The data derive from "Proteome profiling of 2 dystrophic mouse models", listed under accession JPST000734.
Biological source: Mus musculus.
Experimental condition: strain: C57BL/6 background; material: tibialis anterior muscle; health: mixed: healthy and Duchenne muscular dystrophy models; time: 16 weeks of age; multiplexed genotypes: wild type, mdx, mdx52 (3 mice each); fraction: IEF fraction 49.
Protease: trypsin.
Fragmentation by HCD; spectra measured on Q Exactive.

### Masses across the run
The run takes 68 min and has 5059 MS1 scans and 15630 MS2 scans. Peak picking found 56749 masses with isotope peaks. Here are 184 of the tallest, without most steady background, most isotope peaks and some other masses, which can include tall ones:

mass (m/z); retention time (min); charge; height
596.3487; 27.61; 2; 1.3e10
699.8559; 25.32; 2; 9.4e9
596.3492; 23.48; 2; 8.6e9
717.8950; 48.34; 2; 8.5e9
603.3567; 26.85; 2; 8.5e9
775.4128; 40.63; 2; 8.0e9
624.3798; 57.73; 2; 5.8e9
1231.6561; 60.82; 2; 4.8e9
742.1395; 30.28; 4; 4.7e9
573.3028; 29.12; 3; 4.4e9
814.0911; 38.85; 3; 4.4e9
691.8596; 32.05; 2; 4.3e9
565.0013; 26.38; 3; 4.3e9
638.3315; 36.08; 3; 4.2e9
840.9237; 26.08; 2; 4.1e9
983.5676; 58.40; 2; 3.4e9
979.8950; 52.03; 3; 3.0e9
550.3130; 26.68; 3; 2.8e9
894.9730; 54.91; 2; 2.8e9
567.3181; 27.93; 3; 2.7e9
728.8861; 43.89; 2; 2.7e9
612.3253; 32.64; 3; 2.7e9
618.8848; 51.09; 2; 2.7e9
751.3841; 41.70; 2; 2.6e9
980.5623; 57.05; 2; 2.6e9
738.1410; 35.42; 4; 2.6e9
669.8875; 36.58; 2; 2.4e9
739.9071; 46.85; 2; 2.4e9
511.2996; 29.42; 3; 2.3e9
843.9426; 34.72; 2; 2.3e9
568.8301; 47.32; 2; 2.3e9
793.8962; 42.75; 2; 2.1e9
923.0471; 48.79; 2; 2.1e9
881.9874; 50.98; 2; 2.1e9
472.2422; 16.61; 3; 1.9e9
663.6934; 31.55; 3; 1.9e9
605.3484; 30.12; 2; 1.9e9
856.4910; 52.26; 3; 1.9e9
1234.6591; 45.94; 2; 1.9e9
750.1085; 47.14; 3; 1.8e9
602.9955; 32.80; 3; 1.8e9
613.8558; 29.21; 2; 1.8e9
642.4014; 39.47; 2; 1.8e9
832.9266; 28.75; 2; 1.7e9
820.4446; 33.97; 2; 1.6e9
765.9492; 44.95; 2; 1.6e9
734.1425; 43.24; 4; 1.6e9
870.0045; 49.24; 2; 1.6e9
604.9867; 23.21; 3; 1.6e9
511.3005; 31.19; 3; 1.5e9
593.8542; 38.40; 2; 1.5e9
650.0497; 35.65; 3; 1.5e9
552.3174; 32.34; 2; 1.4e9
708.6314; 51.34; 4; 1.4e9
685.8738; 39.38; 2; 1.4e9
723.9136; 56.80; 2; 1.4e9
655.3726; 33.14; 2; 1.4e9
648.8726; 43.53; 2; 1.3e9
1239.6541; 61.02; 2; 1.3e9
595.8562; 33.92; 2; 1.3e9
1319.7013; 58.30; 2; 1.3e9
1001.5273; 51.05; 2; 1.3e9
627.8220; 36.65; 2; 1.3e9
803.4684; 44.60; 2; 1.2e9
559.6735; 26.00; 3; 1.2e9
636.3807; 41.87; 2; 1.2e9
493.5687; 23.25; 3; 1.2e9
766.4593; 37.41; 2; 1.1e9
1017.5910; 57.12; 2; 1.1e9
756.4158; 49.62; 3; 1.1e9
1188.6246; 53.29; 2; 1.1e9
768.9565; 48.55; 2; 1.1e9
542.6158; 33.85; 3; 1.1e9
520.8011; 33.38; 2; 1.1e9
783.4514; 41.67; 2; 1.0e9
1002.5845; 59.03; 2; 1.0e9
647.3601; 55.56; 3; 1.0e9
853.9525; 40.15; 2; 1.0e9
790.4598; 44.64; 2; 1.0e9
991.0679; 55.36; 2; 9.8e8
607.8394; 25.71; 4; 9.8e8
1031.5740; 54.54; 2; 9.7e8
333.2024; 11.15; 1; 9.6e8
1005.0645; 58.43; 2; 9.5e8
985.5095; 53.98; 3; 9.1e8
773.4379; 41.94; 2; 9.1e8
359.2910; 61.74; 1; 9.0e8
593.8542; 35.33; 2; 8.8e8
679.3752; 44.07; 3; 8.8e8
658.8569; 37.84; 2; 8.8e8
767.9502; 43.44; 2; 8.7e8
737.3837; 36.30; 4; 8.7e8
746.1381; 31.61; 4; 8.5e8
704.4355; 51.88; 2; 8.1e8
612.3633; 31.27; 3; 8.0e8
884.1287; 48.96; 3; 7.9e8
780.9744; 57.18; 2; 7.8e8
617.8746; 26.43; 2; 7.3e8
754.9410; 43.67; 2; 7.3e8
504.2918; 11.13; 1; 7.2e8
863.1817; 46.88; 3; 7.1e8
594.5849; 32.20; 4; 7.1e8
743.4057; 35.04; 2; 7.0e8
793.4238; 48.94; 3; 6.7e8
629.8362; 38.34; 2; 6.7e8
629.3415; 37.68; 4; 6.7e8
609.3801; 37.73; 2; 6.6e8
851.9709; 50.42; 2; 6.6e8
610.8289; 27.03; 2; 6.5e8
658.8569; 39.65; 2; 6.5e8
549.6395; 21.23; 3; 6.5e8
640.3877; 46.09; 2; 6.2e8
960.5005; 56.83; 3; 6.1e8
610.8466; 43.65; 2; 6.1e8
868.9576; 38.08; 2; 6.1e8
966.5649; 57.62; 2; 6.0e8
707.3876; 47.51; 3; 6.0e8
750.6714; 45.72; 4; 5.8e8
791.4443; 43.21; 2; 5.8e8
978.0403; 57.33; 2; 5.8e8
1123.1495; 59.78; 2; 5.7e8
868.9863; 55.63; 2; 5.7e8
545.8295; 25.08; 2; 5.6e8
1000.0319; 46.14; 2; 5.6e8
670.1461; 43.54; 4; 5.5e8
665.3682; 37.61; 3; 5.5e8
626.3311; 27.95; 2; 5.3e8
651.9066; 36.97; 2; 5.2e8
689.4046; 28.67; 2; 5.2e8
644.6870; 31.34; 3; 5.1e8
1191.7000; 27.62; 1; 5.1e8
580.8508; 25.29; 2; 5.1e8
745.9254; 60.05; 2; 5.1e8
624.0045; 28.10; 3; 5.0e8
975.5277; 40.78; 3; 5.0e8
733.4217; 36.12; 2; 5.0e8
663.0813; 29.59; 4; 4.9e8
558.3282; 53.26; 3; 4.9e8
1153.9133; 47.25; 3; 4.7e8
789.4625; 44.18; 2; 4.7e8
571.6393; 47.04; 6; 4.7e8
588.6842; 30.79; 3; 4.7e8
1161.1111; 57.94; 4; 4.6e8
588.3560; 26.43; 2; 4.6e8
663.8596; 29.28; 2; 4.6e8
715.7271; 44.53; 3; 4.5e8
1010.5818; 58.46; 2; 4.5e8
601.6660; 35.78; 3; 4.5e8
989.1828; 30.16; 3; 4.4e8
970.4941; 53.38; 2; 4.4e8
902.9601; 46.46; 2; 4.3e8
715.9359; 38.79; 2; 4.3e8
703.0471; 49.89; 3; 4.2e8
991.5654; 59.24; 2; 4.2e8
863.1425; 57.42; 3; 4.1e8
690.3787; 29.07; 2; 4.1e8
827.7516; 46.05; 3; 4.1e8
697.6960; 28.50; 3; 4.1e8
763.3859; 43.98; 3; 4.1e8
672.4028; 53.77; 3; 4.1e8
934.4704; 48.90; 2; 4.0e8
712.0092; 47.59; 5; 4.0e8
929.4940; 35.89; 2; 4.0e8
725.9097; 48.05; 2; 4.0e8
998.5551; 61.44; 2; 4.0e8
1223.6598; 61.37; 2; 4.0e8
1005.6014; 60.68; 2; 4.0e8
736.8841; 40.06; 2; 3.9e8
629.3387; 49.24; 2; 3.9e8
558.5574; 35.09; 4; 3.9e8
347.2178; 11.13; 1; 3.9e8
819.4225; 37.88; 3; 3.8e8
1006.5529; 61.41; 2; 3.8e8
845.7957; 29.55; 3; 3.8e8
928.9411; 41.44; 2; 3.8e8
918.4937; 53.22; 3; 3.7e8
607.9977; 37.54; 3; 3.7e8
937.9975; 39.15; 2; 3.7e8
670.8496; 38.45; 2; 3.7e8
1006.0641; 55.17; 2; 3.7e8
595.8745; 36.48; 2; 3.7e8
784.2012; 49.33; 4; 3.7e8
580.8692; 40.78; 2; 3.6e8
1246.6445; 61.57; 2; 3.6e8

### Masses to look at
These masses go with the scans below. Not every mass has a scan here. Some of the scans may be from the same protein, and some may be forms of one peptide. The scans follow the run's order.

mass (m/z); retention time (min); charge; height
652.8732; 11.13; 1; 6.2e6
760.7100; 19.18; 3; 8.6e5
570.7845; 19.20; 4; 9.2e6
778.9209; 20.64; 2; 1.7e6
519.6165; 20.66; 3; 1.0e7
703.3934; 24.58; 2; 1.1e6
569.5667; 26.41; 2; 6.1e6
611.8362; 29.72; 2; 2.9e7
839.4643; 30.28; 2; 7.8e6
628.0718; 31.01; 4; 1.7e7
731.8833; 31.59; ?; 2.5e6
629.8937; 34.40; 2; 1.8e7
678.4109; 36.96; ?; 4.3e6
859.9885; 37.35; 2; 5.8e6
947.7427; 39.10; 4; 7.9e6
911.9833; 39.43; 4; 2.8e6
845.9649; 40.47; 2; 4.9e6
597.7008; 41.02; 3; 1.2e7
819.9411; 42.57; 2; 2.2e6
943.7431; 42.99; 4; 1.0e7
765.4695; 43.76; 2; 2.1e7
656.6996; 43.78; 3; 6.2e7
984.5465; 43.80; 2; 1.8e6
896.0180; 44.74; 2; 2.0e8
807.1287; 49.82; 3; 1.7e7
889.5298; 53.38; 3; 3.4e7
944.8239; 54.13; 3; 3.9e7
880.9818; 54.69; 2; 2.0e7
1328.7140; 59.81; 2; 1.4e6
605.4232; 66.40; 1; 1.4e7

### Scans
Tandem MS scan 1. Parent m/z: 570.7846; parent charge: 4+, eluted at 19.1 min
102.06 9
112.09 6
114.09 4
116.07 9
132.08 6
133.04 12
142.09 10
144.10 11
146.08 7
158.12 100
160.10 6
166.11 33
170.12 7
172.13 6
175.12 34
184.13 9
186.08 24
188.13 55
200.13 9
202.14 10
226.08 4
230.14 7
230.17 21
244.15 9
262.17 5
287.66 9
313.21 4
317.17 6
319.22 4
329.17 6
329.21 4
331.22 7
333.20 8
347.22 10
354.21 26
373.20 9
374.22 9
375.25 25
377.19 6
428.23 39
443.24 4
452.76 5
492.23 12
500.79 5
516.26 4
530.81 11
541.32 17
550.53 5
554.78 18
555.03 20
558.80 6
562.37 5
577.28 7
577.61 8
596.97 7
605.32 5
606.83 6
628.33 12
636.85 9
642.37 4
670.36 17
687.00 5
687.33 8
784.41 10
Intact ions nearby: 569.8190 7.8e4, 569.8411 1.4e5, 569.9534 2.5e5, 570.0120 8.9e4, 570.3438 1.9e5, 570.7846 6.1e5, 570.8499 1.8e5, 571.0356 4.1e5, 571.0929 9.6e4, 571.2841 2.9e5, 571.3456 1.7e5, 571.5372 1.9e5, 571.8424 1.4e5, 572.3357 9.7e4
Candidates, best first:
  [TMT6plex]-M[Oxidation]DLENC[Carbamidomethyl]PDK[TMT6plex]ENERR [confident, 99%]
Protein: LIM and calponin homology domains-containing protein 1 (Limch1, Q3UH68)
Assignments:
102.06: immonium E
112.09: immonium R-NH3
133.04: immonium C(cam)
166.11: y2++
175.12: y1+
230.17: cleaved tag
287.66: y4++
313.21: y2-H2O+
331.22: y2+
354.21: y6+++
428.23: b2-CH4SO+
443.24: y3-NH3+
492.23: b2+
516.26: y10+++
530.81: y6++
541.32: b3-CH4SO+
554.78: precursor-CH4SO++++
555.03: precursor-CH4SO++++ isotope
596.97: y12+++
605.32: b3+
628.33: y8-NH3++
636.85: y8++
670.36: b4-CH4SO+
784.41: b5-CH4SO+

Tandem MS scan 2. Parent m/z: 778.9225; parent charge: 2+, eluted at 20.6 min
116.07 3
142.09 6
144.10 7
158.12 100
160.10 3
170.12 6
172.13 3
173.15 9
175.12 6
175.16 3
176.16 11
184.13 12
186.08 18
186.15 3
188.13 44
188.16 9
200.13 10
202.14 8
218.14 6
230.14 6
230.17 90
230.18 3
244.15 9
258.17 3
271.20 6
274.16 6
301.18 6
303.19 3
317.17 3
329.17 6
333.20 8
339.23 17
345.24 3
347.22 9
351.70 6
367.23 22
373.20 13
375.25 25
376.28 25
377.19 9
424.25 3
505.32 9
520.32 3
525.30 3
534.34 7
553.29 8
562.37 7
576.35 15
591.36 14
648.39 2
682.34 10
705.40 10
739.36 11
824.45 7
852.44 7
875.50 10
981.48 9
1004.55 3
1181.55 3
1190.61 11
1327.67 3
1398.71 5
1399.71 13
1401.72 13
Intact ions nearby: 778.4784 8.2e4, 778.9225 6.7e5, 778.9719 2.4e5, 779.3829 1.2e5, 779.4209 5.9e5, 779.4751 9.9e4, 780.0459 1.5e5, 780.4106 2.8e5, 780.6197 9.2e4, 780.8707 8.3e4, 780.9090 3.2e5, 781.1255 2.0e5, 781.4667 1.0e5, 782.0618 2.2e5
Candidates, best first:
  [TMT6plex]-HGEEGIEAEK[TMT6plex] [confident, 99%]
Protein: Damage-control phosphatase ARMT1 (Armt1, A6H630)
Assignments:
230.17: cleaved tag
339.23: a1+
367.23: b1+
376.28: y1+
424.25: b2+
505.32: y2+
525.30: a3+
553.29: b3+
576.35: y3+
682.34: b4+
705.40: y4+
739.36: b5+
824.45: a6+
852.44: b6+
875.50: y6+
981.48: b7+
1004.55: y7+
1181.55: b9+
1190.61: y9+

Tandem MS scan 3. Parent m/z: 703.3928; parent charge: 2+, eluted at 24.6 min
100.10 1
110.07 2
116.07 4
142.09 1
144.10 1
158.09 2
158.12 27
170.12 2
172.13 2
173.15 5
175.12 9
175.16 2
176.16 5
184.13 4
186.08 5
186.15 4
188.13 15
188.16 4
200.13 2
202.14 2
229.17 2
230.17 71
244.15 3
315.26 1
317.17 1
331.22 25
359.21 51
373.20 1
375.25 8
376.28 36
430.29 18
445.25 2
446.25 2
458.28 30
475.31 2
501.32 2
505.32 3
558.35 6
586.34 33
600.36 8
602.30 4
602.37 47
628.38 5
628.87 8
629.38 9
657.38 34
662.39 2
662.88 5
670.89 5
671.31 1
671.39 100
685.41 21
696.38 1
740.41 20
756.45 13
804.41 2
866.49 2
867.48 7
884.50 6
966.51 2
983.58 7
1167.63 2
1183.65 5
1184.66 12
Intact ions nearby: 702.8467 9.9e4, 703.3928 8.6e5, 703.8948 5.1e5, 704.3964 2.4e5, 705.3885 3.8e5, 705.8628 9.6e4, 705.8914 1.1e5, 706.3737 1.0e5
Candidates, best first:
  [TMT6plex]-EVQAM[Oxidation]PEK[TMT6plex] [confident, 99%]
Protein: Intermembrane lipid transfer protein VPS13C (Vps13c, Q8BX70)
Assignments:
230.17: cleaved tag
331.22: a1+
359.21: b1+
376.28: y1+
430.29: a2+
458.28: b2+
505.32: y2+
558.35: a3+
586.34: b3+
602.37: y3+
629.38: a4+
657.38: b4+
671.39: precursor-CH4SO++
685.41: y4-CH4SO+
740.41: b5-CH4SO+
756.45: y5-CH4SO+
804.41: b5+
884.50: y6-CH4SO+
966.51: b7-CH4SO+
983.58: y7-CH4SO+

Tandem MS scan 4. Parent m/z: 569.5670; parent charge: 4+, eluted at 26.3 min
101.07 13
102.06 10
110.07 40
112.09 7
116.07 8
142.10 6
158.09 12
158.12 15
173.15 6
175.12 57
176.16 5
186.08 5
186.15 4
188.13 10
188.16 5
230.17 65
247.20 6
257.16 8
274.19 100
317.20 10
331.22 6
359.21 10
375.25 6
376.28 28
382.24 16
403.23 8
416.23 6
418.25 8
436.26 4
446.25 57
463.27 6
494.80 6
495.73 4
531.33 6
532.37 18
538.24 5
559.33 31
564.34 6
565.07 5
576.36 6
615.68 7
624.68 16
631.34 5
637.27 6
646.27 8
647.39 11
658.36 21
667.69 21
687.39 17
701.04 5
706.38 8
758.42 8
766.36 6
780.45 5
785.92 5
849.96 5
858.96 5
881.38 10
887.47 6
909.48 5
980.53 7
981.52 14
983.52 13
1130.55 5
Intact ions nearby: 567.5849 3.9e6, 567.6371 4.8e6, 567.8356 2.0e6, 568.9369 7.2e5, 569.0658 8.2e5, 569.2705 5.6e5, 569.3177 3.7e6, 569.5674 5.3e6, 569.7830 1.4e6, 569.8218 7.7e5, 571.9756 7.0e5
Candidates, best first:
  [TMT6plex]-SEIQAEQDRK[TMT6plex]VEEVR picked at isotope +1 [confident, 98%]
Protein: MICOS complex subunit Mic60 (Immt, Q8CAQ8)
Assignments:
101.07: immonium Q
102.06: immonium E
112.09: immonium R-NH3
158.09: y1-NH3+
175.12: y1+
230.17: cleaved tag
257.16: y2-NH3+
274.19: y2+
317.20: b1+
382.24: y7+++
403.23: y3+
418.25: a2+
446.25: b2+
463.27: y9+++
494.80: y6++
531.33: a3+
559.33: b3+
564.34: y7-NH3++
565.07: precursor-NH3++++
624.68: b12+++
631.34: y5+
667.69: b13+++
687.39: b4+
758.42: b5+
785.92: y11-NH3++
849.96: y12-NH3++
887.47: b6+
1130.55: b8+

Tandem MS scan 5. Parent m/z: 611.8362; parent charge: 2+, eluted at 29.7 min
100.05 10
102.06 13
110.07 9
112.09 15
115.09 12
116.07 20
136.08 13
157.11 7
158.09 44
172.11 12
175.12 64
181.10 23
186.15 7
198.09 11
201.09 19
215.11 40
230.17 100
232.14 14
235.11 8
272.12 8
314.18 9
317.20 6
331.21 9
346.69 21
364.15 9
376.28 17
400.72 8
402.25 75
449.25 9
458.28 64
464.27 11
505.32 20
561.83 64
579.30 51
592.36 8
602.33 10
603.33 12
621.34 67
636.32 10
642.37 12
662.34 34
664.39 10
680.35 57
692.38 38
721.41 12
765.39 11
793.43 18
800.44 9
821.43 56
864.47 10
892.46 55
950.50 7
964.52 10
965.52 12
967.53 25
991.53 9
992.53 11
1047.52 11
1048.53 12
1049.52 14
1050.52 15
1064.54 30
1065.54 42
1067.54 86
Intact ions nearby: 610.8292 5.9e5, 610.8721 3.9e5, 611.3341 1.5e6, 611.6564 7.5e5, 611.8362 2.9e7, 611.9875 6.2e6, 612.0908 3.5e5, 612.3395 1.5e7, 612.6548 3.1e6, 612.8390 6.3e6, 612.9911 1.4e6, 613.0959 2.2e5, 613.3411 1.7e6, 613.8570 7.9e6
Candidates, best first:
  [TMT6plex]-K[Succinyl]YAEAVGR [fairly confident, 90%]
Protein: Phosphoglycerate kinase 1 (Pgk1, P09411)
Assignments:
102.06: immonium E
112.09: immonium R-NH3
136.08: immonium Y
157.11: y1-H2O+
158.09: y1-NH3+
175.12: y1+
215.11: y2-NH3+
230.17: cleaved tag
232.14: y2+
272.12: int(AEA)
314.18: y3-NH3+
331.21: y3+
364.15: int(YAE)
402.25: y4+
458.28: b1+
602.33: y6+
621.34: b2+
664.39: a3+
692.38: b3+
765.39: y7+
793.43: a4+
821.43: b4+
864.47: a5+
892.46: b5+
991.53: b6+

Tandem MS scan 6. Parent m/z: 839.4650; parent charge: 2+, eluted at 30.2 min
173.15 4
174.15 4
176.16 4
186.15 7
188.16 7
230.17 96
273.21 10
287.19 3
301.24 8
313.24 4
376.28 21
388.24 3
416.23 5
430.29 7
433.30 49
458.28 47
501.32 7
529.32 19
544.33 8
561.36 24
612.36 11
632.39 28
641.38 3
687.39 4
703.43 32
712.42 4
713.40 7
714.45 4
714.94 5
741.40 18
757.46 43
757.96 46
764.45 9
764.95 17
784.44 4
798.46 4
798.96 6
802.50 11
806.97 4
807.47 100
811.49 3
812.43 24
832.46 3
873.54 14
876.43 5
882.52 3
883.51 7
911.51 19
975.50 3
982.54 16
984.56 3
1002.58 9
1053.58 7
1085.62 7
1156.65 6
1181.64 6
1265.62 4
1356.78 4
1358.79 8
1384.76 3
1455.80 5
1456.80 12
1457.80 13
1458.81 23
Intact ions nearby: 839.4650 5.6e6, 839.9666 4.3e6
Candidates, best first:
  [TMT6plex]-K[Succinyl]AM[Oxidation]EAVAAQGK[TMT6plex] [fairly confident, 90%]
Protein: Phosphoglycerate mutase 2 (Pgam2, O70250) (or a close relative)
Assignments:
230.17: cleaved tag
376.28: y1+
430.29: a1+
433.30: y2+
458.28: b1+
501.32: a2+
529.32: b2+
544.33: y3-NH3+
561.36: y3+
612.36: b3-CH4SO+
632.39: y4+
703.43: y5+
741.40: b4-CH4SO+
802.50: y6+
807.47: precursor-CH4SO++
812.43: b5-CH4SO+
873.54: y7+
876.43: b5+
911.51: b6-CH4SO+
975.50: b6+
982.54: b7-CH4SO+
984.56: y8-H2O+
1002.58: y8+
1053.58: b8-CH4SO+
1085.62: y9-CH4SO+
1156.65: y10-CH4SO+
1181.64: b9-CH4SO+

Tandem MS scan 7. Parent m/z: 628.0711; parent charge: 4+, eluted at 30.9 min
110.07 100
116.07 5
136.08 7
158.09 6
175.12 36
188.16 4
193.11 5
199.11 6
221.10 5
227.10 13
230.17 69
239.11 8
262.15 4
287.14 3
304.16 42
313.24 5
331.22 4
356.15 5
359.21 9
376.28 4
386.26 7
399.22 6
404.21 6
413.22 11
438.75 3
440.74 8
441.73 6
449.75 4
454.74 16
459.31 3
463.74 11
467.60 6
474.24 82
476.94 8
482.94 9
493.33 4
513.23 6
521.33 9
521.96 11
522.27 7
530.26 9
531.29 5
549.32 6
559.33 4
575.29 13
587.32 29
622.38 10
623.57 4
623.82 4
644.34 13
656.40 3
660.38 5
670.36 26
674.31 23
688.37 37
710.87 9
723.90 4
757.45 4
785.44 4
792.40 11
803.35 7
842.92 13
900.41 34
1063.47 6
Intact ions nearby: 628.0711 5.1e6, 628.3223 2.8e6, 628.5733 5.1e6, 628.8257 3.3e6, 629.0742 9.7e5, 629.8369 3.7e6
Candidates, best first:
  [TMT6plex]-EDITHTYK[TMT6plex]YPEGSPEER [confident, 99%]
Protein: Protein-glutamine gamma-glutamyltransferase 2 (Tgm2, P21981)
Assignments:
110.07: immonium H
136.08: immonium Y
158.09: y1-NH3+
175.12: y1+
199.11: int(PE-CO)
221.10: int(TH-H2O)
227.10: int(PE)
230.17: cleaved tag
239.11: int(TH)
287.14: y2-NH3+
304.16: y2+
331.22: a1+
356.15: int(PEE)
359.21: b1+
404.21: b5-H2O++
413.22: b5++
454.74: b6-H2O++
463.74: b6++
474.24: b2+
482.94: b8+++
493.33: int(YK[TMT6plex]-CO)
513.23: y4-NH3+
521.33: int(YK[TMT6plex])
530.26: y4+
559.33: a3+
587.32: b3+
622.38: int(TYK[TMT6plex])
623.57: precursor-H2O++++
623.82: precursor-NH3++++
660.38: a4+
670.36: b4-H2O+
674.31: y6+
688.37: b4+
710.87: y10++
723.90: b8++
785.44: int(TYK[TMT6plex]Y)
792.40: y11++
803.35: y7+
842.92: y12++
900.41: y8+
1063.47: y9+

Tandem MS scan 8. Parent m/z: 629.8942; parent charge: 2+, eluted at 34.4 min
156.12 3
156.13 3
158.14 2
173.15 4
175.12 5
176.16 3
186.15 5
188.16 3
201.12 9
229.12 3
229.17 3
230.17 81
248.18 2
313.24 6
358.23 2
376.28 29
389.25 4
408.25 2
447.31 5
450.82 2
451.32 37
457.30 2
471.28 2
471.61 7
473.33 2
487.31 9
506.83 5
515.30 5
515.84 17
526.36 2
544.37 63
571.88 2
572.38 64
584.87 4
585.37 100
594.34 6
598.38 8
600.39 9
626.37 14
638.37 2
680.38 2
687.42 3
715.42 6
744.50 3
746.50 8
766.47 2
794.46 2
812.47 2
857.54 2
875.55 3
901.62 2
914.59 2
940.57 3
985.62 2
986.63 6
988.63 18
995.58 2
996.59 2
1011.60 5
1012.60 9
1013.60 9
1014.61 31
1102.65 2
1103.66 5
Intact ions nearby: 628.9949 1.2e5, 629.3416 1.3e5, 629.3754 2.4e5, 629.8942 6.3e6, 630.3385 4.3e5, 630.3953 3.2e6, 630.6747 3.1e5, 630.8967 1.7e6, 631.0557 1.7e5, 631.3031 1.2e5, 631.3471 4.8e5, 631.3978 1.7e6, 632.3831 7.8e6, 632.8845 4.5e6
Candidates, best first:
  [Acetyl]-ISK[TMT6plex]DPAK[TMT6plex] [fairly confident, 95%]
Protein: UDENN domain-containing protein (Dennd2c, Q8C8V8)
Assignments:
230.17: cleaved tag
376.28: y1+
447.31: y2+
526.36: y3-H2O+
544.37: y3+
600.39: b3+
687.42: a4+
715.42: b4+
794.46: b5-H2O+
812.47: b5+

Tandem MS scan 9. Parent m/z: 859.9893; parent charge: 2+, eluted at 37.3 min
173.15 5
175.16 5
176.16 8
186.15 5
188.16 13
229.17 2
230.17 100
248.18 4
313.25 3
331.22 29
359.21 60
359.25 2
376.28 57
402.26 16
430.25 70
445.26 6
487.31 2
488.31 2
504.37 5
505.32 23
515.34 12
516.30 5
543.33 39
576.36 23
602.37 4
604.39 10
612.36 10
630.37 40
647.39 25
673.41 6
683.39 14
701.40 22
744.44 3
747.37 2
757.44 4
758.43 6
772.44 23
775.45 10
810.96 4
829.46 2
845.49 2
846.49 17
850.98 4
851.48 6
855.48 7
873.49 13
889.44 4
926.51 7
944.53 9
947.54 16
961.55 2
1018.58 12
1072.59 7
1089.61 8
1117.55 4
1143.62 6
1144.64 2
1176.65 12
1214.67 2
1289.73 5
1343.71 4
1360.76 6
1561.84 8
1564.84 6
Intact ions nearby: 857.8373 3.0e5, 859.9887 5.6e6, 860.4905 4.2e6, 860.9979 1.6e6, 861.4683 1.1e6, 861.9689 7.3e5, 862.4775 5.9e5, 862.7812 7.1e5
Candidates, best first:
  [TMT6plex]-EALSAATAQAAEK[TMT6plex] [confident, 99%]
Protein: Intermembrane lipid transfer protein VPS13C (Vps13c, Q8BX70)
Assignments:
230.17: cleaved tag
331.22: a1+
359.21: b1+
359.25: y1-NH3+
376.28: y1+
402.26: a2+
430.25: b2+
487.31: y2-H2O+
505.32: y2+
515.34: a3+
543.33: b3+
576.36: y3+
602.37: a4+
612.36: b4-H2O+
630.37: b4+
647.39: y4+
673.41: a5+
683.39: b5-H2O+
701.40: b5+
757.44: y5-H2O+
758.43: y5-NH3+
772.44: b6+
775.45: y5+
829.46: y6-NH3+
845.49: a7+
846.49: y6+
850.98: precursor-H2O++
851.48: precursor-NH3++
855.48: b7-H2O+
873.49: b7+
926.51: b8-H2O+
944.53: b8+
947.54: y7+
1018.58: y8+
1072.59: b9+
1089.61: y9+
1143.62: b10+
1176.65: y10+
1214.67: b11+
1289.73: y11+
1343.71: b12+
1360.76: y12+

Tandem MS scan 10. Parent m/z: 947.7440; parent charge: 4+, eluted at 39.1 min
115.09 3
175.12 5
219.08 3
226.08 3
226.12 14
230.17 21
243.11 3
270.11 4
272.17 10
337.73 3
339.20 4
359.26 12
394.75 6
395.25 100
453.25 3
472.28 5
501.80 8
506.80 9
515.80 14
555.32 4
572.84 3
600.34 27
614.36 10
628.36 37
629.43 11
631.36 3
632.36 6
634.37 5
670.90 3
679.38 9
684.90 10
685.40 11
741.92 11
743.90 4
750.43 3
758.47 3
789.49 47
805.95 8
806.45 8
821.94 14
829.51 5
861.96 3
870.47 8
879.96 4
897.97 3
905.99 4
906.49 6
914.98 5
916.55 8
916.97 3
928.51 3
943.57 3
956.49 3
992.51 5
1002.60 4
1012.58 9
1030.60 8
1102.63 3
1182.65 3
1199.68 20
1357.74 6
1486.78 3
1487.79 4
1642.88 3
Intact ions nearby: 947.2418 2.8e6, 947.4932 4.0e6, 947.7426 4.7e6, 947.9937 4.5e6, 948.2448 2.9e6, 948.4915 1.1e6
Candidates, best first:
  [TMT6plex]-SK[TMT6plex]DPGSPQLNQEAM[Oxidation]ADGVEGTPWSAEK[TMT6plex]PR picked at isotope +2 [confident, 99%]
Protein: CapZ-interacting protein (Rcsd1, Q3UZA1)
Assignments:
175.12: y1+
219.08: int(AM[Oxidation])
226.12: int(PQ)
230.17: cleaved tag
243.11: int(NQ)
270.11: int(DPG)
272.17: y2+
337.73: b2++
339.20: int(PQL)
395.25: b3++
453.25: int(PQLN)
472.28: b5++
506.80: b6-H2O++
515.80: b6++
555.32: b7-H2O++
600.34: y8++
628.36: b8++
629.43: y3+
679.38: y10++
684.90: b9++
685.40: b9++ isotope
741.92: b10++
743.90: y11++
758.47: y4+
789.49: b3+
805.95: b11++
806.45: b11++ isotope
821.94: y13++
829.51: y5+
861.96: b12-NH3++
870.47: b12++
905.99: b13++
906.49: b13++ isotope
914.98: y15++
916.55: y6+
928.51: int(PWSAEK[TMT6plex])
1002.60: a6+
1012.58: b6-H2O+
1030.60: b6+
1102.63: y7+
1182.65: y8-NH3+
1199.68: y8+
1357.74: y10+
1486.78: y11+
1487.79: y11+ isotope
1642.88: y13+

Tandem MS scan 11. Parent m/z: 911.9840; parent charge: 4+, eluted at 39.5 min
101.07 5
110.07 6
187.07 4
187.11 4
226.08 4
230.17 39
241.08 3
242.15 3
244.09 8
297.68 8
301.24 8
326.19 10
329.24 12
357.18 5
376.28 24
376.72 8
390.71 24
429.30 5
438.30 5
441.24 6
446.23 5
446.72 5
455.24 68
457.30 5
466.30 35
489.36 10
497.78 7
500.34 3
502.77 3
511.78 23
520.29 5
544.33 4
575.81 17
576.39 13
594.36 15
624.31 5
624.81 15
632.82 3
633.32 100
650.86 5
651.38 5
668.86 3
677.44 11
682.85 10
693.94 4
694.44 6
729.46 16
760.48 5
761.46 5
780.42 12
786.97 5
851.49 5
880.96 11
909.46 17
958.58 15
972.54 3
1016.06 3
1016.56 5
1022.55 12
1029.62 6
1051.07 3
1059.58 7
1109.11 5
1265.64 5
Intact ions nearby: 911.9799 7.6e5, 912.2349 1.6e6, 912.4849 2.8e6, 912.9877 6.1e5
Candidates, best first:
  [TMT6plex]-VHQGEELQDVVSSNQEDAK[TMT6plex]APTM[Oxidation]TSLK[TMT6plex] [confident, 99%]
Protein: Solute carrier family 26 member 6 (Slc26a6, Q8CIW6)
Assignments:
101.07: immonium Q
110.07: immonium H
187.07: int(GE)
187.11: int(VS)
230.17: cleaved tag
242.15: int(LQ)
244.09: int(QD)
297.68: b3++
301.24: a1+
326.19: b4++
329.24: b1+
357.18: int(LQD)
376.28: y1+
390.71: b5++
429.30: int(AK[TMT6plex])
438.30: a2+
446.23: b6-H2O++
446.72: b6-NH3++
455.24: b6++
466.30: b2+
489.36: y2+
500.34: int(AK[TMT6plex]A)
502.77: b7-H2O++
511.78: b7++
544.33: int(DAK[TMT6plex])
575.81: b8++
576.39: y3+
594.36: b3+
624.31: b9-H2O++
624.81: b9-NH3++
633.32: b9++
651.38: b4+
677.44: y4+
682.85: b10++
729.46: y10-CH4SO++
760.48: y5-CH4SO+
761.46: y10++
780.42: b5+
909.46: b6+
958.58: y7-CH4SO+
1022.55: b7+
1029.62: y8-CH4SO+
1265.64: b9+

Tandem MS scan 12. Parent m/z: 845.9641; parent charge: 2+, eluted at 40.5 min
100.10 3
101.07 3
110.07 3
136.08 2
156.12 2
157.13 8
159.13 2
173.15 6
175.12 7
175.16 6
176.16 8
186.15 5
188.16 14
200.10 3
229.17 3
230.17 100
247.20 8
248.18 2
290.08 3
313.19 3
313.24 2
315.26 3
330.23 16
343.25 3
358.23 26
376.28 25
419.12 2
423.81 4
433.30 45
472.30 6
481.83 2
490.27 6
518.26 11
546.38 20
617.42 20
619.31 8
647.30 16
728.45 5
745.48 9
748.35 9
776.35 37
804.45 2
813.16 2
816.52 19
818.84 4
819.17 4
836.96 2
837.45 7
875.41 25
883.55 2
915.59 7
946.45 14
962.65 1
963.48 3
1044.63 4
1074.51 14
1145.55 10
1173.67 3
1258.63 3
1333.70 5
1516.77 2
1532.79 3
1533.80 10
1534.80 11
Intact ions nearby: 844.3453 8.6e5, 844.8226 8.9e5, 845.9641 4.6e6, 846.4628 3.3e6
Candidates, best first:
  [TMT6plex]-QC[Carbamidomethyl]EEVAQALGK[TMT6plex] [confident, 99%]
Protein: Galactokinase (Galk1, Q9R0N0)
Assignments:
101.07: immonium Q
200.10: int(AQ)
230.17: cleaved tag
290.08: int(C[Carbamidomethyl]E)
313.19: int(QAL)
330.23: a1+
358.23: b1+
376.28: y1+
419.12: int(C[Carbamidomethyl]EE)
433.30: y2+
490.27: a2+
518.26: b2+
546.38: y3+
617.42: y4+
619.31: a3+
647.30: b3+
728.45: y5-NH3+
745.48: y5+
748.35: a4+
776.35: b4+
816.52: y6+
836.96: precursor-H2O++
837.45: precursor-NH3++
875.41: b5+
915.59: y7+
946.45: b6+
1044.63: y8+
1074.51: b7+
1145.55: b8+
1173.67: y9+
1258.63: b9+
1333.70: y10+

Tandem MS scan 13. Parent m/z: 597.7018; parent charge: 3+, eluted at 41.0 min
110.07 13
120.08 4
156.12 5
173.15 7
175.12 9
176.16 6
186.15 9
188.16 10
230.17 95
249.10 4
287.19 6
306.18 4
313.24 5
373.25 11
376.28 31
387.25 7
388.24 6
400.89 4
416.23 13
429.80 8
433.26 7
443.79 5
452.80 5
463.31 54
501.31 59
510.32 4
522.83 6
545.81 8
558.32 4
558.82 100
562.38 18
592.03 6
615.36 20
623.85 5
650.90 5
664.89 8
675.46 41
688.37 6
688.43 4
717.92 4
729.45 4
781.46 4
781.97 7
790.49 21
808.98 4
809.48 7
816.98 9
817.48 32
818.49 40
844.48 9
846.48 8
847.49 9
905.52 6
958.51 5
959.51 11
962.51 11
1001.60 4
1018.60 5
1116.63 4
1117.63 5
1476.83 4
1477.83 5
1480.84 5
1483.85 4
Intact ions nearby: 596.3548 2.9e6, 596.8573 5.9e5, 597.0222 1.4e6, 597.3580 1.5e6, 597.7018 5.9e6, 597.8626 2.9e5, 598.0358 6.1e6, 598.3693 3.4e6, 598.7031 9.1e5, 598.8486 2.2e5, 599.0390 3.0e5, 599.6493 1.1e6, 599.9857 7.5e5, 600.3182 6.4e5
Candidates, best first:
  [TMT6plex]-GEK[TMT6plex]LDDLVSK[TMT6plex] [confident, 99%]
Protein: Synaptobrevin homolog YKT6 (Ykt6, Q9CQW1)
Assignments:
230.17: cleaved tag
287.19: b1+
376.28: y1+
387.25: b3++
388.24: a2+
416.23: b2+
443.79: b4++
463.31: y2+
501.31: b5++
558.82: b6++
562.38: y3+
615.36: b7++
664.89: b8++
675.46: y4+
688.43: y8++
790.49: y5+
905.52: y6+
1001.60: b5+
1018.60: y7+
1116.63: b6+
1117.63: b6+ isotope

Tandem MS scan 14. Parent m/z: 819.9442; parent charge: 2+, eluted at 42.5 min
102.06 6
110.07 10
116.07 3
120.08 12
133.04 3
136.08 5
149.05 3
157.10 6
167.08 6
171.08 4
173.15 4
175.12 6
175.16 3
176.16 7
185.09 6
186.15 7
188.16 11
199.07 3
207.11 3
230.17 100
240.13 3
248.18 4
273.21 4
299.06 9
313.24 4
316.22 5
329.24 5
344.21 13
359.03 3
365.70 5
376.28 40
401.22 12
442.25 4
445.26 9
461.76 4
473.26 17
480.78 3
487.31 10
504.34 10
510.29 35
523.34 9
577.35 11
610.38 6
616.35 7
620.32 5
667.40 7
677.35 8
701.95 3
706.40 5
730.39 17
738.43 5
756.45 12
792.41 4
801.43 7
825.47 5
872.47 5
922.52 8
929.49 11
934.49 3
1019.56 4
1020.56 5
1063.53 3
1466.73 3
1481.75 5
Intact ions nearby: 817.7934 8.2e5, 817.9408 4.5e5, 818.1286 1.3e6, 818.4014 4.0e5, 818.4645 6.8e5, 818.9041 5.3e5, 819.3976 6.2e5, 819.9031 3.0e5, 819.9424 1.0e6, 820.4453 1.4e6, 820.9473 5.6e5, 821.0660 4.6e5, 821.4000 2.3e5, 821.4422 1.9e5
Candidates, best first:
  [TMT6plex]-NEFGE[Methyl]LESNK[TMT6plex] [fairly confident, 85%]
  other [doubtful, 15%]
Protein: Protein-glutamine gamma-glutamyltransferase 2 (Tgm2, P21981)
Assignments:
102.06: immonium E
120.08: immonium F
230.17: cleaved tag
316.22: a1+
344.21: b1+
376.28: y1+
445.26: a2+
473.26: b2+
577.35: y3+
620.32: b3+
677.35: b4+
706.40: y4+
1019.56: y7+
1020.56: y7+ isotope

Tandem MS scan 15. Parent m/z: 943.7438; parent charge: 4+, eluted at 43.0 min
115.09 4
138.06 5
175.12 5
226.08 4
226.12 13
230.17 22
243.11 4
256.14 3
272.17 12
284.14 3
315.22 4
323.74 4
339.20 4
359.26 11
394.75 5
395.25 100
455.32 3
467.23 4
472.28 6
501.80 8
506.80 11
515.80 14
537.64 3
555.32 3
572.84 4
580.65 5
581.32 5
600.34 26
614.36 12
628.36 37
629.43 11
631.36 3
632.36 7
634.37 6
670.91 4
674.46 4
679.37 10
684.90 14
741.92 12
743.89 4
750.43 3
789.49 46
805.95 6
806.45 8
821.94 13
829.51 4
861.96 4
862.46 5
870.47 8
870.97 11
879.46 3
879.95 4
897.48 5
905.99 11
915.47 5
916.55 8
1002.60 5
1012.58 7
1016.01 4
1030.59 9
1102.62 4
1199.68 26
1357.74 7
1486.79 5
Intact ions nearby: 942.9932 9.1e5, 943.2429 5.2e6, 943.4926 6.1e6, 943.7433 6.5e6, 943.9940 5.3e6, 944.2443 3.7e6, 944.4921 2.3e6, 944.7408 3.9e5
Candidates, best first:
  [TMT6plex]-SK[TMT6plex]DPGSPQLNQEAMADGVEGTPWSAEK[TMT6plex]PR picked at isotope +2 [confident, 99%]
Protein: CapZ-interacting protein (Rcsd1, Q3UZA1)
Assignments:
175.12: y1+
226.12: int(PQ)
230.17: cleaved tag
243.11: int(NQ)
256.14: int(PW-CO)
272.17: y2+
284.14: int(PW)
315.22: y3++
339.20: int(PQL)
395.25: b3++
455.32: int(K[TMT6plex]P)
467.23: int(PGSPQ)
472.28: b5++
506.80: b6-H2O++
515.80: b6++
555.32: b7-H2O++
600.34: y8++
628.36: b8++
629.43: y3+
674.46: b2+
679.37: y10++
684.90: b9++
741.92: b10++
743.89: y11++
789.49: b3+
805.95: b11++
806.45: b11++ isotope
821.94: y13++
829.51: y5+
861.96: b12-NH3++
862.46: b12-NH3++ isotope
870.47: b12++
870.97: b12++ isotope
879.46: y14++
879.95: y14++ isotope
897.48: b13-NH3++
905.99: b13++
916.55: y6+
1002.60: a6+
1012.58: b6-H2O+
1016.01: y17++
1030.59: b6+
1102.62: y7+
1199.68: y8+
1357.74: y10+
1486.79: y11+

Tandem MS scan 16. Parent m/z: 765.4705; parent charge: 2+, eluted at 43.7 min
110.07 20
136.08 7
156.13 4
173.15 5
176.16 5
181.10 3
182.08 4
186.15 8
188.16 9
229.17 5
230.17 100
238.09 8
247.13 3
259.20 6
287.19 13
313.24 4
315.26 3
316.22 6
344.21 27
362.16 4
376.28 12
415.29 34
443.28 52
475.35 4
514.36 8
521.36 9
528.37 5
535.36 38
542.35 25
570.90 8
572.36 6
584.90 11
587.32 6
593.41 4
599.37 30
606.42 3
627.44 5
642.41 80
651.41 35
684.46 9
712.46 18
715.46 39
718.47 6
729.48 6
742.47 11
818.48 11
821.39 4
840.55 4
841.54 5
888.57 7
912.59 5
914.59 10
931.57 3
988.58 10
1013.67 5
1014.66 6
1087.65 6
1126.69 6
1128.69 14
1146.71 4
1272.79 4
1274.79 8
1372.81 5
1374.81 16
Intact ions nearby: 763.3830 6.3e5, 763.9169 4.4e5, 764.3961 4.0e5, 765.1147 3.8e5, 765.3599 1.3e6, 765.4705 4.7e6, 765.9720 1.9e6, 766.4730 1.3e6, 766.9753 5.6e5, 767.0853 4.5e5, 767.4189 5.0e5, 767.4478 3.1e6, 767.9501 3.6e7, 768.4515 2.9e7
Candidates, best first:
  [TMT6plex]-GGVVGIK[Succinyl]VDK[TMT6plex] [leaning, 75%]
  other [doubtful, 25%]
Protein: Fructose-bisphosphate aldolase A (Aldoa, P05064), if the peptide is right
Assignments:
230.17: cleaved tag
259.20: a1+
287.19: b1+
316.22: a2+
344.21: b2+
376.28: y1+
415.29: a3+
443.28: b3+
514.36: a4+
542.35: b4+
572.36: y3-H2O+
599.37: b5+
684.46: a6+
712.46: b6+
818.48: y4+
931.57: y5+
988.58: y6+
1087.65: y7+

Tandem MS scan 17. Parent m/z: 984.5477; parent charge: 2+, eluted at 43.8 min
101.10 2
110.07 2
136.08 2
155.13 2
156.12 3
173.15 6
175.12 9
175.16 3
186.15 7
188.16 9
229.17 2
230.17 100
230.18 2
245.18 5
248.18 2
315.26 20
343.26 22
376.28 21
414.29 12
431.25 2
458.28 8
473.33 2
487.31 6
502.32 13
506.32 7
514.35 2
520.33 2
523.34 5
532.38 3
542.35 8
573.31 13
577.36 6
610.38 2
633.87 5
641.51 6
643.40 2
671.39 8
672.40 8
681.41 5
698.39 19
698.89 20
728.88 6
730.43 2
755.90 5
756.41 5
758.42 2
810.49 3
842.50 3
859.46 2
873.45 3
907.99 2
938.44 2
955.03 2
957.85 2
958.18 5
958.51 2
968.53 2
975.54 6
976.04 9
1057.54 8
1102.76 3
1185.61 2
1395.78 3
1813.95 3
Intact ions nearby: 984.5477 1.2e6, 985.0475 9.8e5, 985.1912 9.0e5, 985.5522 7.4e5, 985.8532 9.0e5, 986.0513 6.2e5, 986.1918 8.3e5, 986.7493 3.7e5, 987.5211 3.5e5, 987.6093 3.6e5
Candidates, best first:
  [TMT6plex]-LDDERVNSLSSFK[TMT6plex] [confident, 99%]
Protein: Collagen alpha-2(VI) chain (Col6a2, Q02788)
Assignments:
230.17: cleaved tag
315.26: a1+
343.26: b1+
376.28: y1+
458.28: b2+
506.32: y2-NH3+
523.34: y2+
573.31: b3+
610.38: y3+
633.87: y9++
698.39: y10++
698.89: y10++ isotope
755.90: y11++
756.41: y11++ isotope
810.49: y5+
975.54: precursor-H2O++
976.04: precursor-H2O++ isotope
1395.78: y10+

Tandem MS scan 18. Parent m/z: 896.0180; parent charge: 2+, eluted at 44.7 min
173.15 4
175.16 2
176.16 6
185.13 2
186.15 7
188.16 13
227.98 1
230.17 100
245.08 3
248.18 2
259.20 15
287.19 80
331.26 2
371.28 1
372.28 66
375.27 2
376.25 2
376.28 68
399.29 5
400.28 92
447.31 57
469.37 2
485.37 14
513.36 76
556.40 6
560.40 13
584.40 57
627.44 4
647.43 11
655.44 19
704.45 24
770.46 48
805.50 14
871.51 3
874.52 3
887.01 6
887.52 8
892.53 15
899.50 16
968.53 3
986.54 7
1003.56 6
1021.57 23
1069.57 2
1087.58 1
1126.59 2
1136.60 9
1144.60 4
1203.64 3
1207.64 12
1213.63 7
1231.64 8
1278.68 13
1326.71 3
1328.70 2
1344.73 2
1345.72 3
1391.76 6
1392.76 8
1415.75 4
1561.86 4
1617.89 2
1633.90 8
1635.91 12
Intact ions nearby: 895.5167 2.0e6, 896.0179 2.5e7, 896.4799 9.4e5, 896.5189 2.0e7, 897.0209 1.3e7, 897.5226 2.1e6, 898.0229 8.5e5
Candidates, best first:
  [TMT6plex]-GILAADESTGSIAK[TMT6plex] [confident, 99%]
Protein: Fructose-bisphosphate aldolase A (Aldoa, P05064)
Assignments:
185.13: int(LA)
230.17: cleaved tag
245.08: int(DE)
259.20: a1+
287.19: b1+
372.28: a2+
376.28: y1+
400.28: b2+
447.31: y2+
485.37: a3+
513.36: b3+
556.40: a4+
560.40: y3+
584.40: b4+
627.44: a5+
647.43: y4+
655.44: b5+
704.45: y5+
770.46: b6+
805.50: y6+
871.51: a7+
874.52: y7-H2O+
887.01: precursor-H2O++
887.52: precursor-H2O++ isotope
892.53: y7+
899.50: b7+
968.53: b8-H2O+
986.54: b8+
1003.56: y8-H2O+
1021.57: y8+
1069.57: b9-H2O+
1087.58: b9+
1126.59: b10-H2O+
1136.60: y9+
1144.60: b10+
1203.64: a11+
1207.64: y10+
1213.63: b11-H2O+
1231.64: b11+
1278.68: y11+
1326.71: b12-H2O+
1344.73: b12+
1391.76: y12+
1392.76: y12+ isotope
1415.75: b13+

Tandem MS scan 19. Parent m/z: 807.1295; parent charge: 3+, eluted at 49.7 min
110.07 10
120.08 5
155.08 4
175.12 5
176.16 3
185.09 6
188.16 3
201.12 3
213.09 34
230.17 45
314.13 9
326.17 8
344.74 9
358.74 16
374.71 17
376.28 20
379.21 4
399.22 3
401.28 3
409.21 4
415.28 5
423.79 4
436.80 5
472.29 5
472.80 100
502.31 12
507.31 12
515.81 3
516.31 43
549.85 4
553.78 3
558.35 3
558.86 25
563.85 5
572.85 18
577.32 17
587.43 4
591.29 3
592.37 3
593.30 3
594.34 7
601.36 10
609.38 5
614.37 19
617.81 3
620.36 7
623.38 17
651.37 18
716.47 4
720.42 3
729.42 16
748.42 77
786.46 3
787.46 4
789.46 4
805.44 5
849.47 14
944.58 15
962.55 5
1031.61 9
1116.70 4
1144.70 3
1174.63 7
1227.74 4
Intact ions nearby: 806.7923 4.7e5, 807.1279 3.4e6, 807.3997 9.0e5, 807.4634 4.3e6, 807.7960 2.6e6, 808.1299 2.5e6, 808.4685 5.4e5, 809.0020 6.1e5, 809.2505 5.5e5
Candidates, best first:
  [TMT6plex]-K[TMT6plex]ELDSITPDITPGW[Dioxidation]K[TMT6plex] [fairly confident, 90%]
Protein: MICOS complex subunit Mic60 (Immt, Q8CAQ8)
Assignments:
155.08: int(PG)
185.09: int(PD-CO)
201.12: int(SI)
213.09: int(PD)
230.17: cleaved tag
314.13: int(TPD)
326.17: int(PDI)
358.74: b2++
374.71: y4++
376.28: y1+
399.22: int(SITP)
415.28: b3++
472.80: b4++
507.31: b5-H2O++
516.31: b5++
563.85: b6-H2O++
572.85: b6++
577.32: y2-NH3+
587.43: b1+
594.34: y2+
614.37: b7-H2O++
623.38: b7++
651.37: y3+
716.47: b2+
720.42: b9-H2O++
729.42: b9++
748.42: y4+
849.47: y5+
944.58: b4+
962.55: y6+
1031.61: b5+
1116.70: a6+
1144.70: b6+
1174.63: y8+
1227.74: b7-H2O+

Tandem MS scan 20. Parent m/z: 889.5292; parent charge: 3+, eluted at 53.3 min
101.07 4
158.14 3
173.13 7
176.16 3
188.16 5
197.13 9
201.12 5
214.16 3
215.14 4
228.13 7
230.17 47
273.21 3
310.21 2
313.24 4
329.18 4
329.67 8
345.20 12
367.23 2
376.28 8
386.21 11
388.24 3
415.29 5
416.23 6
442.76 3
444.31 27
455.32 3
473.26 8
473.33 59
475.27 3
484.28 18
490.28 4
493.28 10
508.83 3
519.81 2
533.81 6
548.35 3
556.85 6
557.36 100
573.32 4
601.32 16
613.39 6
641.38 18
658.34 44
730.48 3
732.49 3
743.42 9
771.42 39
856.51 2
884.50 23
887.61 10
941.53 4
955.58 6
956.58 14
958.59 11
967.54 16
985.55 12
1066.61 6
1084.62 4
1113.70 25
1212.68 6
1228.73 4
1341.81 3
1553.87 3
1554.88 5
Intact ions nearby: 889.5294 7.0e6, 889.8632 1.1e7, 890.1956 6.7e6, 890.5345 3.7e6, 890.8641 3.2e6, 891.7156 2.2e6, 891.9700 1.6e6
Candidates, best first:
  [TMT6plex]-DAGQGLLTVQILDPEGK[TMT6plex]PK[TMT6plex] [confident, 99%]
Protein: Filamin-C (Flnc, Q8VHX6)
Assignments:
101.07: immonium Q
173.13: int(TV-CO)
197.13: int(LT-H2O)
201.12: int(TV)
215.14: int(LT)
228.13: int(VQ)
230.17: cleaved tag
329.18: int(TVQ)
345.20: b1+
376.28: y1+
388.24: a2+
415.29: int(GK[TMT6plex])
416.23: b2+
444.31: y4++
455.32: y2-H2O+
473.26: b3+
473.33: y2+
508.83: y5++
548.35: y6-H2O++
557.36: y6++
573.32: a4+
601.32: b4+
641.38: int(PEGK[TMT6plex])
658.34: b5+
743.42: a6+
771.42: b6+
856.51: a7+
884.50: b7+
887.61: y4+
967.54: b8-H2O+
985.55: b8+
1066.61: b9-H2O+
1084.62: b9+
1113.70: y6+
1212.68: b10+
1228.73: y7+
1341.81: y8+
1553.87: b13+
1554.88: b13+ isotope

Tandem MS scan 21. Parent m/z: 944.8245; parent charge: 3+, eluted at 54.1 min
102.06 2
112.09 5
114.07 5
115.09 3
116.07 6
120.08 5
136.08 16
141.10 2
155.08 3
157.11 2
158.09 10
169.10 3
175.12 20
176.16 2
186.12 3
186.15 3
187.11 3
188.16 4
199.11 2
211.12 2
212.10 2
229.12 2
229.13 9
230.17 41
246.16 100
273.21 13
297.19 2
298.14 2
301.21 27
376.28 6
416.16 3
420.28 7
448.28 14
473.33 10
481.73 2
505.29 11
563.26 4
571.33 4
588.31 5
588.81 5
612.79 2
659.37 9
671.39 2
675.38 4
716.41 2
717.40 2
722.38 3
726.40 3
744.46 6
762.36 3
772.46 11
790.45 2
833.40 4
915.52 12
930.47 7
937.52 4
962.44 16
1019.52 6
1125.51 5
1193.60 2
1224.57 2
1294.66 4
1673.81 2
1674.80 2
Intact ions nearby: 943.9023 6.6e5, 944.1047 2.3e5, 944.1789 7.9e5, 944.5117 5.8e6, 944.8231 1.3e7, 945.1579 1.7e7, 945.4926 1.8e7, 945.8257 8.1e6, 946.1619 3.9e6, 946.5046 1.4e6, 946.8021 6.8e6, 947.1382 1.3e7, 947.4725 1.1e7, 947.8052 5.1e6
Candidates, best first:
  [TMT6plex]-AFGPGLE[Methyl]PTGC[Carbamidomethyl]IVDRPAEFTIDAR [tentative, 40%]
  other [tentative, 60%]
Protein: Filamin-C (Flnc, Q8VHX6), if the peptide is right
Assignments:
102.06: immonium E
112.09: immonium R-NH3
120.08: immonium F
141.10: int(PA-CO)
155.08: int(GP)
157.11: y1-H2O+
158.09: y1-NH3+
169.10: int(PA)
175.12: y1+
199.11: int(PT)
212.10: int(GPG)
229.12: int(ID)
229.13: y2-NH3+
230.17: cleaved tag
246.16: y2+
273.21: a1+
298.14: int(PAE)
301.21: b1+
416.16: int(PTGC[Carbamidomethyl])
420.28: a2+
448.28: b2+
505.29: b3+
588.31: y10++
588.81: y10++ isotope
659.37: b5+
722.38: y6+
744.46: a6+
772.46: b6+
915.52: b7+
1019.52: y9+

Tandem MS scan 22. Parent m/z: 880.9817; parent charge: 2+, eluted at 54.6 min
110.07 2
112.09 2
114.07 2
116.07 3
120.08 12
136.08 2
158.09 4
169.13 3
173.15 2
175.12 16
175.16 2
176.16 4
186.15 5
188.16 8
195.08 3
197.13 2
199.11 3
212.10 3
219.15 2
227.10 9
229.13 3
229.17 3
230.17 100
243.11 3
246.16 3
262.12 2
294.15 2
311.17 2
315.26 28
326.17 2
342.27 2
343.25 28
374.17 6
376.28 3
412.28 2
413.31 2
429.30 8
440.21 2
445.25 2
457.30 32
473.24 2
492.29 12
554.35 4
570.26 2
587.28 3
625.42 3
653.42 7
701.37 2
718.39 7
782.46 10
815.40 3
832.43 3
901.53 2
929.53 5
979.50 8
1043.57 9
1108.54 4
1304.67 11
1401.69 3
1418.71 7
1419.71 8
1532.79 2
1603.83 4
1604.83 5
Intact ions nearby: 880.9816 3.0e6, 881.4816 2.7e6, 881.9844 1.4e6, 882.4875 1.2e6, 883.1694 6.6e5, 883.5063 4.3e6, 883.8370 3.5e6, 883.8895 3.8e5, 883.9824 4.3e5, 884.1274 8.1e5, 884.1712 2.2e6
Candidates, best first:
  [TMT6plex]-INPVEFNPEFVAR [confident, 99%]
Protein: Multifunctional methyltransferase subunit TRM112-like protein (Trmt112, Q9DCG9)
Assignments:
112.09: immonium R-NH3
120.08: immonium F
158.09: y1-NH3+
169.13: int(PV-CO)
175.12: y1+
197.13: int(PV)
199.11: int(PE-CO)
212.10: int(NP)
227.10: int(PE)
229.13: y2-NH3+
230.17: cleaved tag
246.16: y2+
262.12: int(FN)
311.17: int(NPV)
315.26: a1+
326.17: int(PVE)
343.25: b1+
374.17: int(PEF)
429.30: a2+
440.21: int(NPVE)
457.30: b2+
473.24: int(PVEF)
492.29: y4+
554.35: b3+
587.28: int(PVEFN)
625.42: a4+
653.42: b4+
701.37: y6-NH3+
718.39: y6+
782.46: b5+
815.40: y7-NH3+
832.43: y7+
901.53: a6+
929.53: b6+
979.50: y8+
1043.57: b7+
1108.54: y9+
1304.67: y11+
1401.69: y12-NH3+
1418.71: y12+
1419.71: y12+ isotope

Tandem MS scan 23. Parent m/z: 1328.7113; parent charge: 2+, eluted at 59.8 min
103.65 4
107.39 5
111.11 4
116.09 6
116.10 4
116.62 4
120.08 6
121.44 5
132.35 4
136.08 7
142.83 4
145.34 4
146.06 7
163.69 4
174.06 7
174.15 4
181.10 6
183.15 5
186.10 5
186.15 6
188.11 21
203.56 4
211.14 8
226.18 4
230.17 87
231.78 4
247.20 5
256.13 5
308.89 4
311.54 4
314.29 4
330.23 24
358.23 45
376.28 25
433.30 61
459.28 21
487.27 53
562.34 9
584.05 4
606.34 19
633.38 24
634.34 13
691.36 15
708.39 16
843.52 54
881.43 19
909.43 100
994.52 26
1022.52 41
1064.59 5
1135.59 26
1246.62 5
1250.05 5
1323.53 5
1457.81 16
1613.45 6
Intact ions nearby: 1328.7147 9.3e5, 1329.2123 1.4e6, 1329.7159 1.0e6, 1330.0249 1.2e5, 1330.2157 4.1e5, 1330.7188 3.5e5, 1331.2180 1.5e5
Candidates, best first:
  [TMT6plex]-QEFGW[Dioxidation]IIPTLM[Oxidation]GYPLAEGK[TMT6plex] [fairly confident, 85%]
  other [doubtful, 15%]
Protein: Carboxylesterase 1D (Ces1d, Q8VCT4)
Assignments:
120.08: immonium F
136.08: immonium Y
183.15: int(IP-CO)
211.14: int(IP)
230.17: cleaved tag
330.23: a1+
358.23: b1+
376.28: y1+
433.30: y2+
459.28: a2+
487.27: b2+
562.34: y3+
606.34: a3+
633.38: y4+
634.34: b3+
691.36: b4+
843.52: y6+
881.43: a5+
909.43: b5+
994.52: a6+
1022.52: b6+
1135.59: b7+
1457.81: y12-CH4SO+

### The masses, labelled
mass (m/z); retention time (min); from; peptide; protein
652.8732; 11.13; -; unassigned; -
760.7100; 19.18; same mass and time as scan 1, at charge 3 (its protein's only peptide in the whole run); [TMT6plex]-M[Oxidation]DLENC[Carbamidomethyl]PDK[TMT6plex]ENERR; Limch1 (rests on one peptide)
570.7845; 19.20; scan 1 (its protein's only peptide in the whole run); [TMT6plex]-M[Oxidation]DLENC[Carbamidomethyl]PDK[TMT6plex]ENERR; Limch1 (rests on one peptide)
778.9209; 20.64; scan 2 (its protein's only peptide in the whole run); [TMT6plex]-HGEEGIEAEK[TMT6plex]; Armt1 (rests on one peptide)
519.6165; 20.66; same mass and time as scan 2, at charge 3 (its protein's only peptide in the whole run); [TMT6plex]-HGEEGIEAEK[TMT6plex]; Armt1 (rests on one peptide)
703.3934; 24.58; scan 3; [TMT6plex]-EVQAM[Oxidation]PEK[TMT6plex]; Vps13c
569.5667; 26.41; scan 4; [TMT6plex]-SEIQAEQDRK[TMT6plex]VEEVR picked at isotope +1; Immt
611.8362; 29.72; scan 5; [TMT6plex]-K[Succinyl]YAEAVGR; Pgk1
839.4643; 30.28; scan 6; [TMT6plex]-K[Succinyl]AM[Oxidation]EAVAAQGK[TMT6plex]; Pgam2 (or a close relative)
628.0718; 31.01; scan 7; [TMT6plex]-EDITHTYK[TMT6plex]YPEGSPEER; Tgm2
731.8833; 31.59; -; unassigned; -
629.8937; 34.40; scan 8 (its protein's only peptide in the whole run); [Acetyl]-ISK[TMT6plex]DPAK[TMT6plex]; Dennd2c (rests on one peptide)
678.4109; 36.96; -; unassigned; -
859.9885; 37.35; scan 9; [TMT6plex]-EALSAATAQAAEK[TMT6plex]; Vps13c
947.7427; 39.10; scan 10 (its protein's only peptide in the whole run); [TMT6plex]-SK[TMT6plex]DPGSPQLNQEAM[Oxidation]ADGVEGTPWSAEK[TMT6plex]PR picked at isotope +2; Rcsd1 (rests on one peptide)
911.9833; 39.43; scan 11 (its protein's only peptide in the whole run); [TMT6plex]-VHQGEELQDVVSSNQEDAK[TMT6plex]APTM[Oxidation]TSLK[TMT6plex]; Slc26a6 (rests on one peptide)
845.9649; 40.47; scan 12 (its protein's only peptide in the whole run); [TMT6plex]-QC[Carbamidomethyl]EEVAQALGK[TMT6plex]; Galk1 (rests on one peptide)
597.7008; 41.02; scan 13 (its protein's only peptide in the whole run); [TMT6plex]-GEK[TMT6plex]LDDLVSK[TMT6plex]; Ykt6 (rests on one peptide)
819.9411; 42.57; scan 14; [TMT6plex]-NEFGE[Methyl]LESNK[TMT6plex]; Tgm2
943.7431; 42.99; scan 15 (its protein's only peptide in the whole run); [TMT6plex]-SK[TMT6plex]DPGSPQLNQEAMADGVEGTPWSAEK[TMT6plex]PR picked at isotope +2; Rcsd1 (rests on one peptide)
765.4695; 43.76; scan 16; [TMT6plex]-GGVVGIK[Succinyl]VDK[TMT6plex] (uncertain); Aldoa, if the peptide is right
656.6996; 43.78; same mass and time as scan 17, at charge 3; [TMT6plex]-LDDERVNSLSSFK[TMT6plex]; Col6a2
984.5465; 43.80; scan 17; [TMT6plex]-LDDERVNSLSSFK[TMT6plex]; Col6a2
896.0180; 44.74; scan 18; [TMT6plex]-GILAADESTGSIAK[TMT6plex]; Aldoa
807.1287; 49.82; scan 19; [TMT6plex]-K[TMT6plex]ELDSITPDITPGW[Dioxidation]K[TMT6plex]; Immt
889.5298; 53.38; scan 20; [TMT6plex]-DAGQGLLTVQILDPEGK[TMT6plex]PK[TMT6plex]; Flnc
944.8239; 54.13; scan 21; [TMT6plex]-AFGPGLE[Methyl]PTGC[Carbamidomethyl]IVDRPAEFTIDAR (only a guess); Flnc, if the peptide is right
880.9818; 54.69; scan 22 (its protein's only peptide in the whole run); [TMT6plex]-INPVEFNPEFVAR; Trmt112 (rests on one peptide)
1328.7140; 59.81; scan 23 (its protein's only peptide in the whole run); [TMT6plex]-QEFGW[Dioxidation]IIPTLM[Oxidation]GYPLAEGK[TMT6plex]; Ces1d (rests on one peptide)
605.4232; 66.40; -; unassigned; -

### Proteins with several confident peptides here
- Scans 3 and 9: 2 peptides of Intermembrane lipid transfer protein VPS13C (Vps13c, Q8BX70). These scans cover residues 1054-1061 and 1210-1222 of its 3748 residues.
- Scans 4 and 19: 2 peptides of MICOS complex subunit Mic60 (Immt, Q8CAQ8). These scans cover residues 370-384 and 457-471 of its 757 residues.
- Scans 7 and 14: 2 peptides of Protein-glutamine gamma-glutamyltransferase 2 (Tgm2, P21981). These scans cover residues 318-327 and 437-453 of its 686 residues.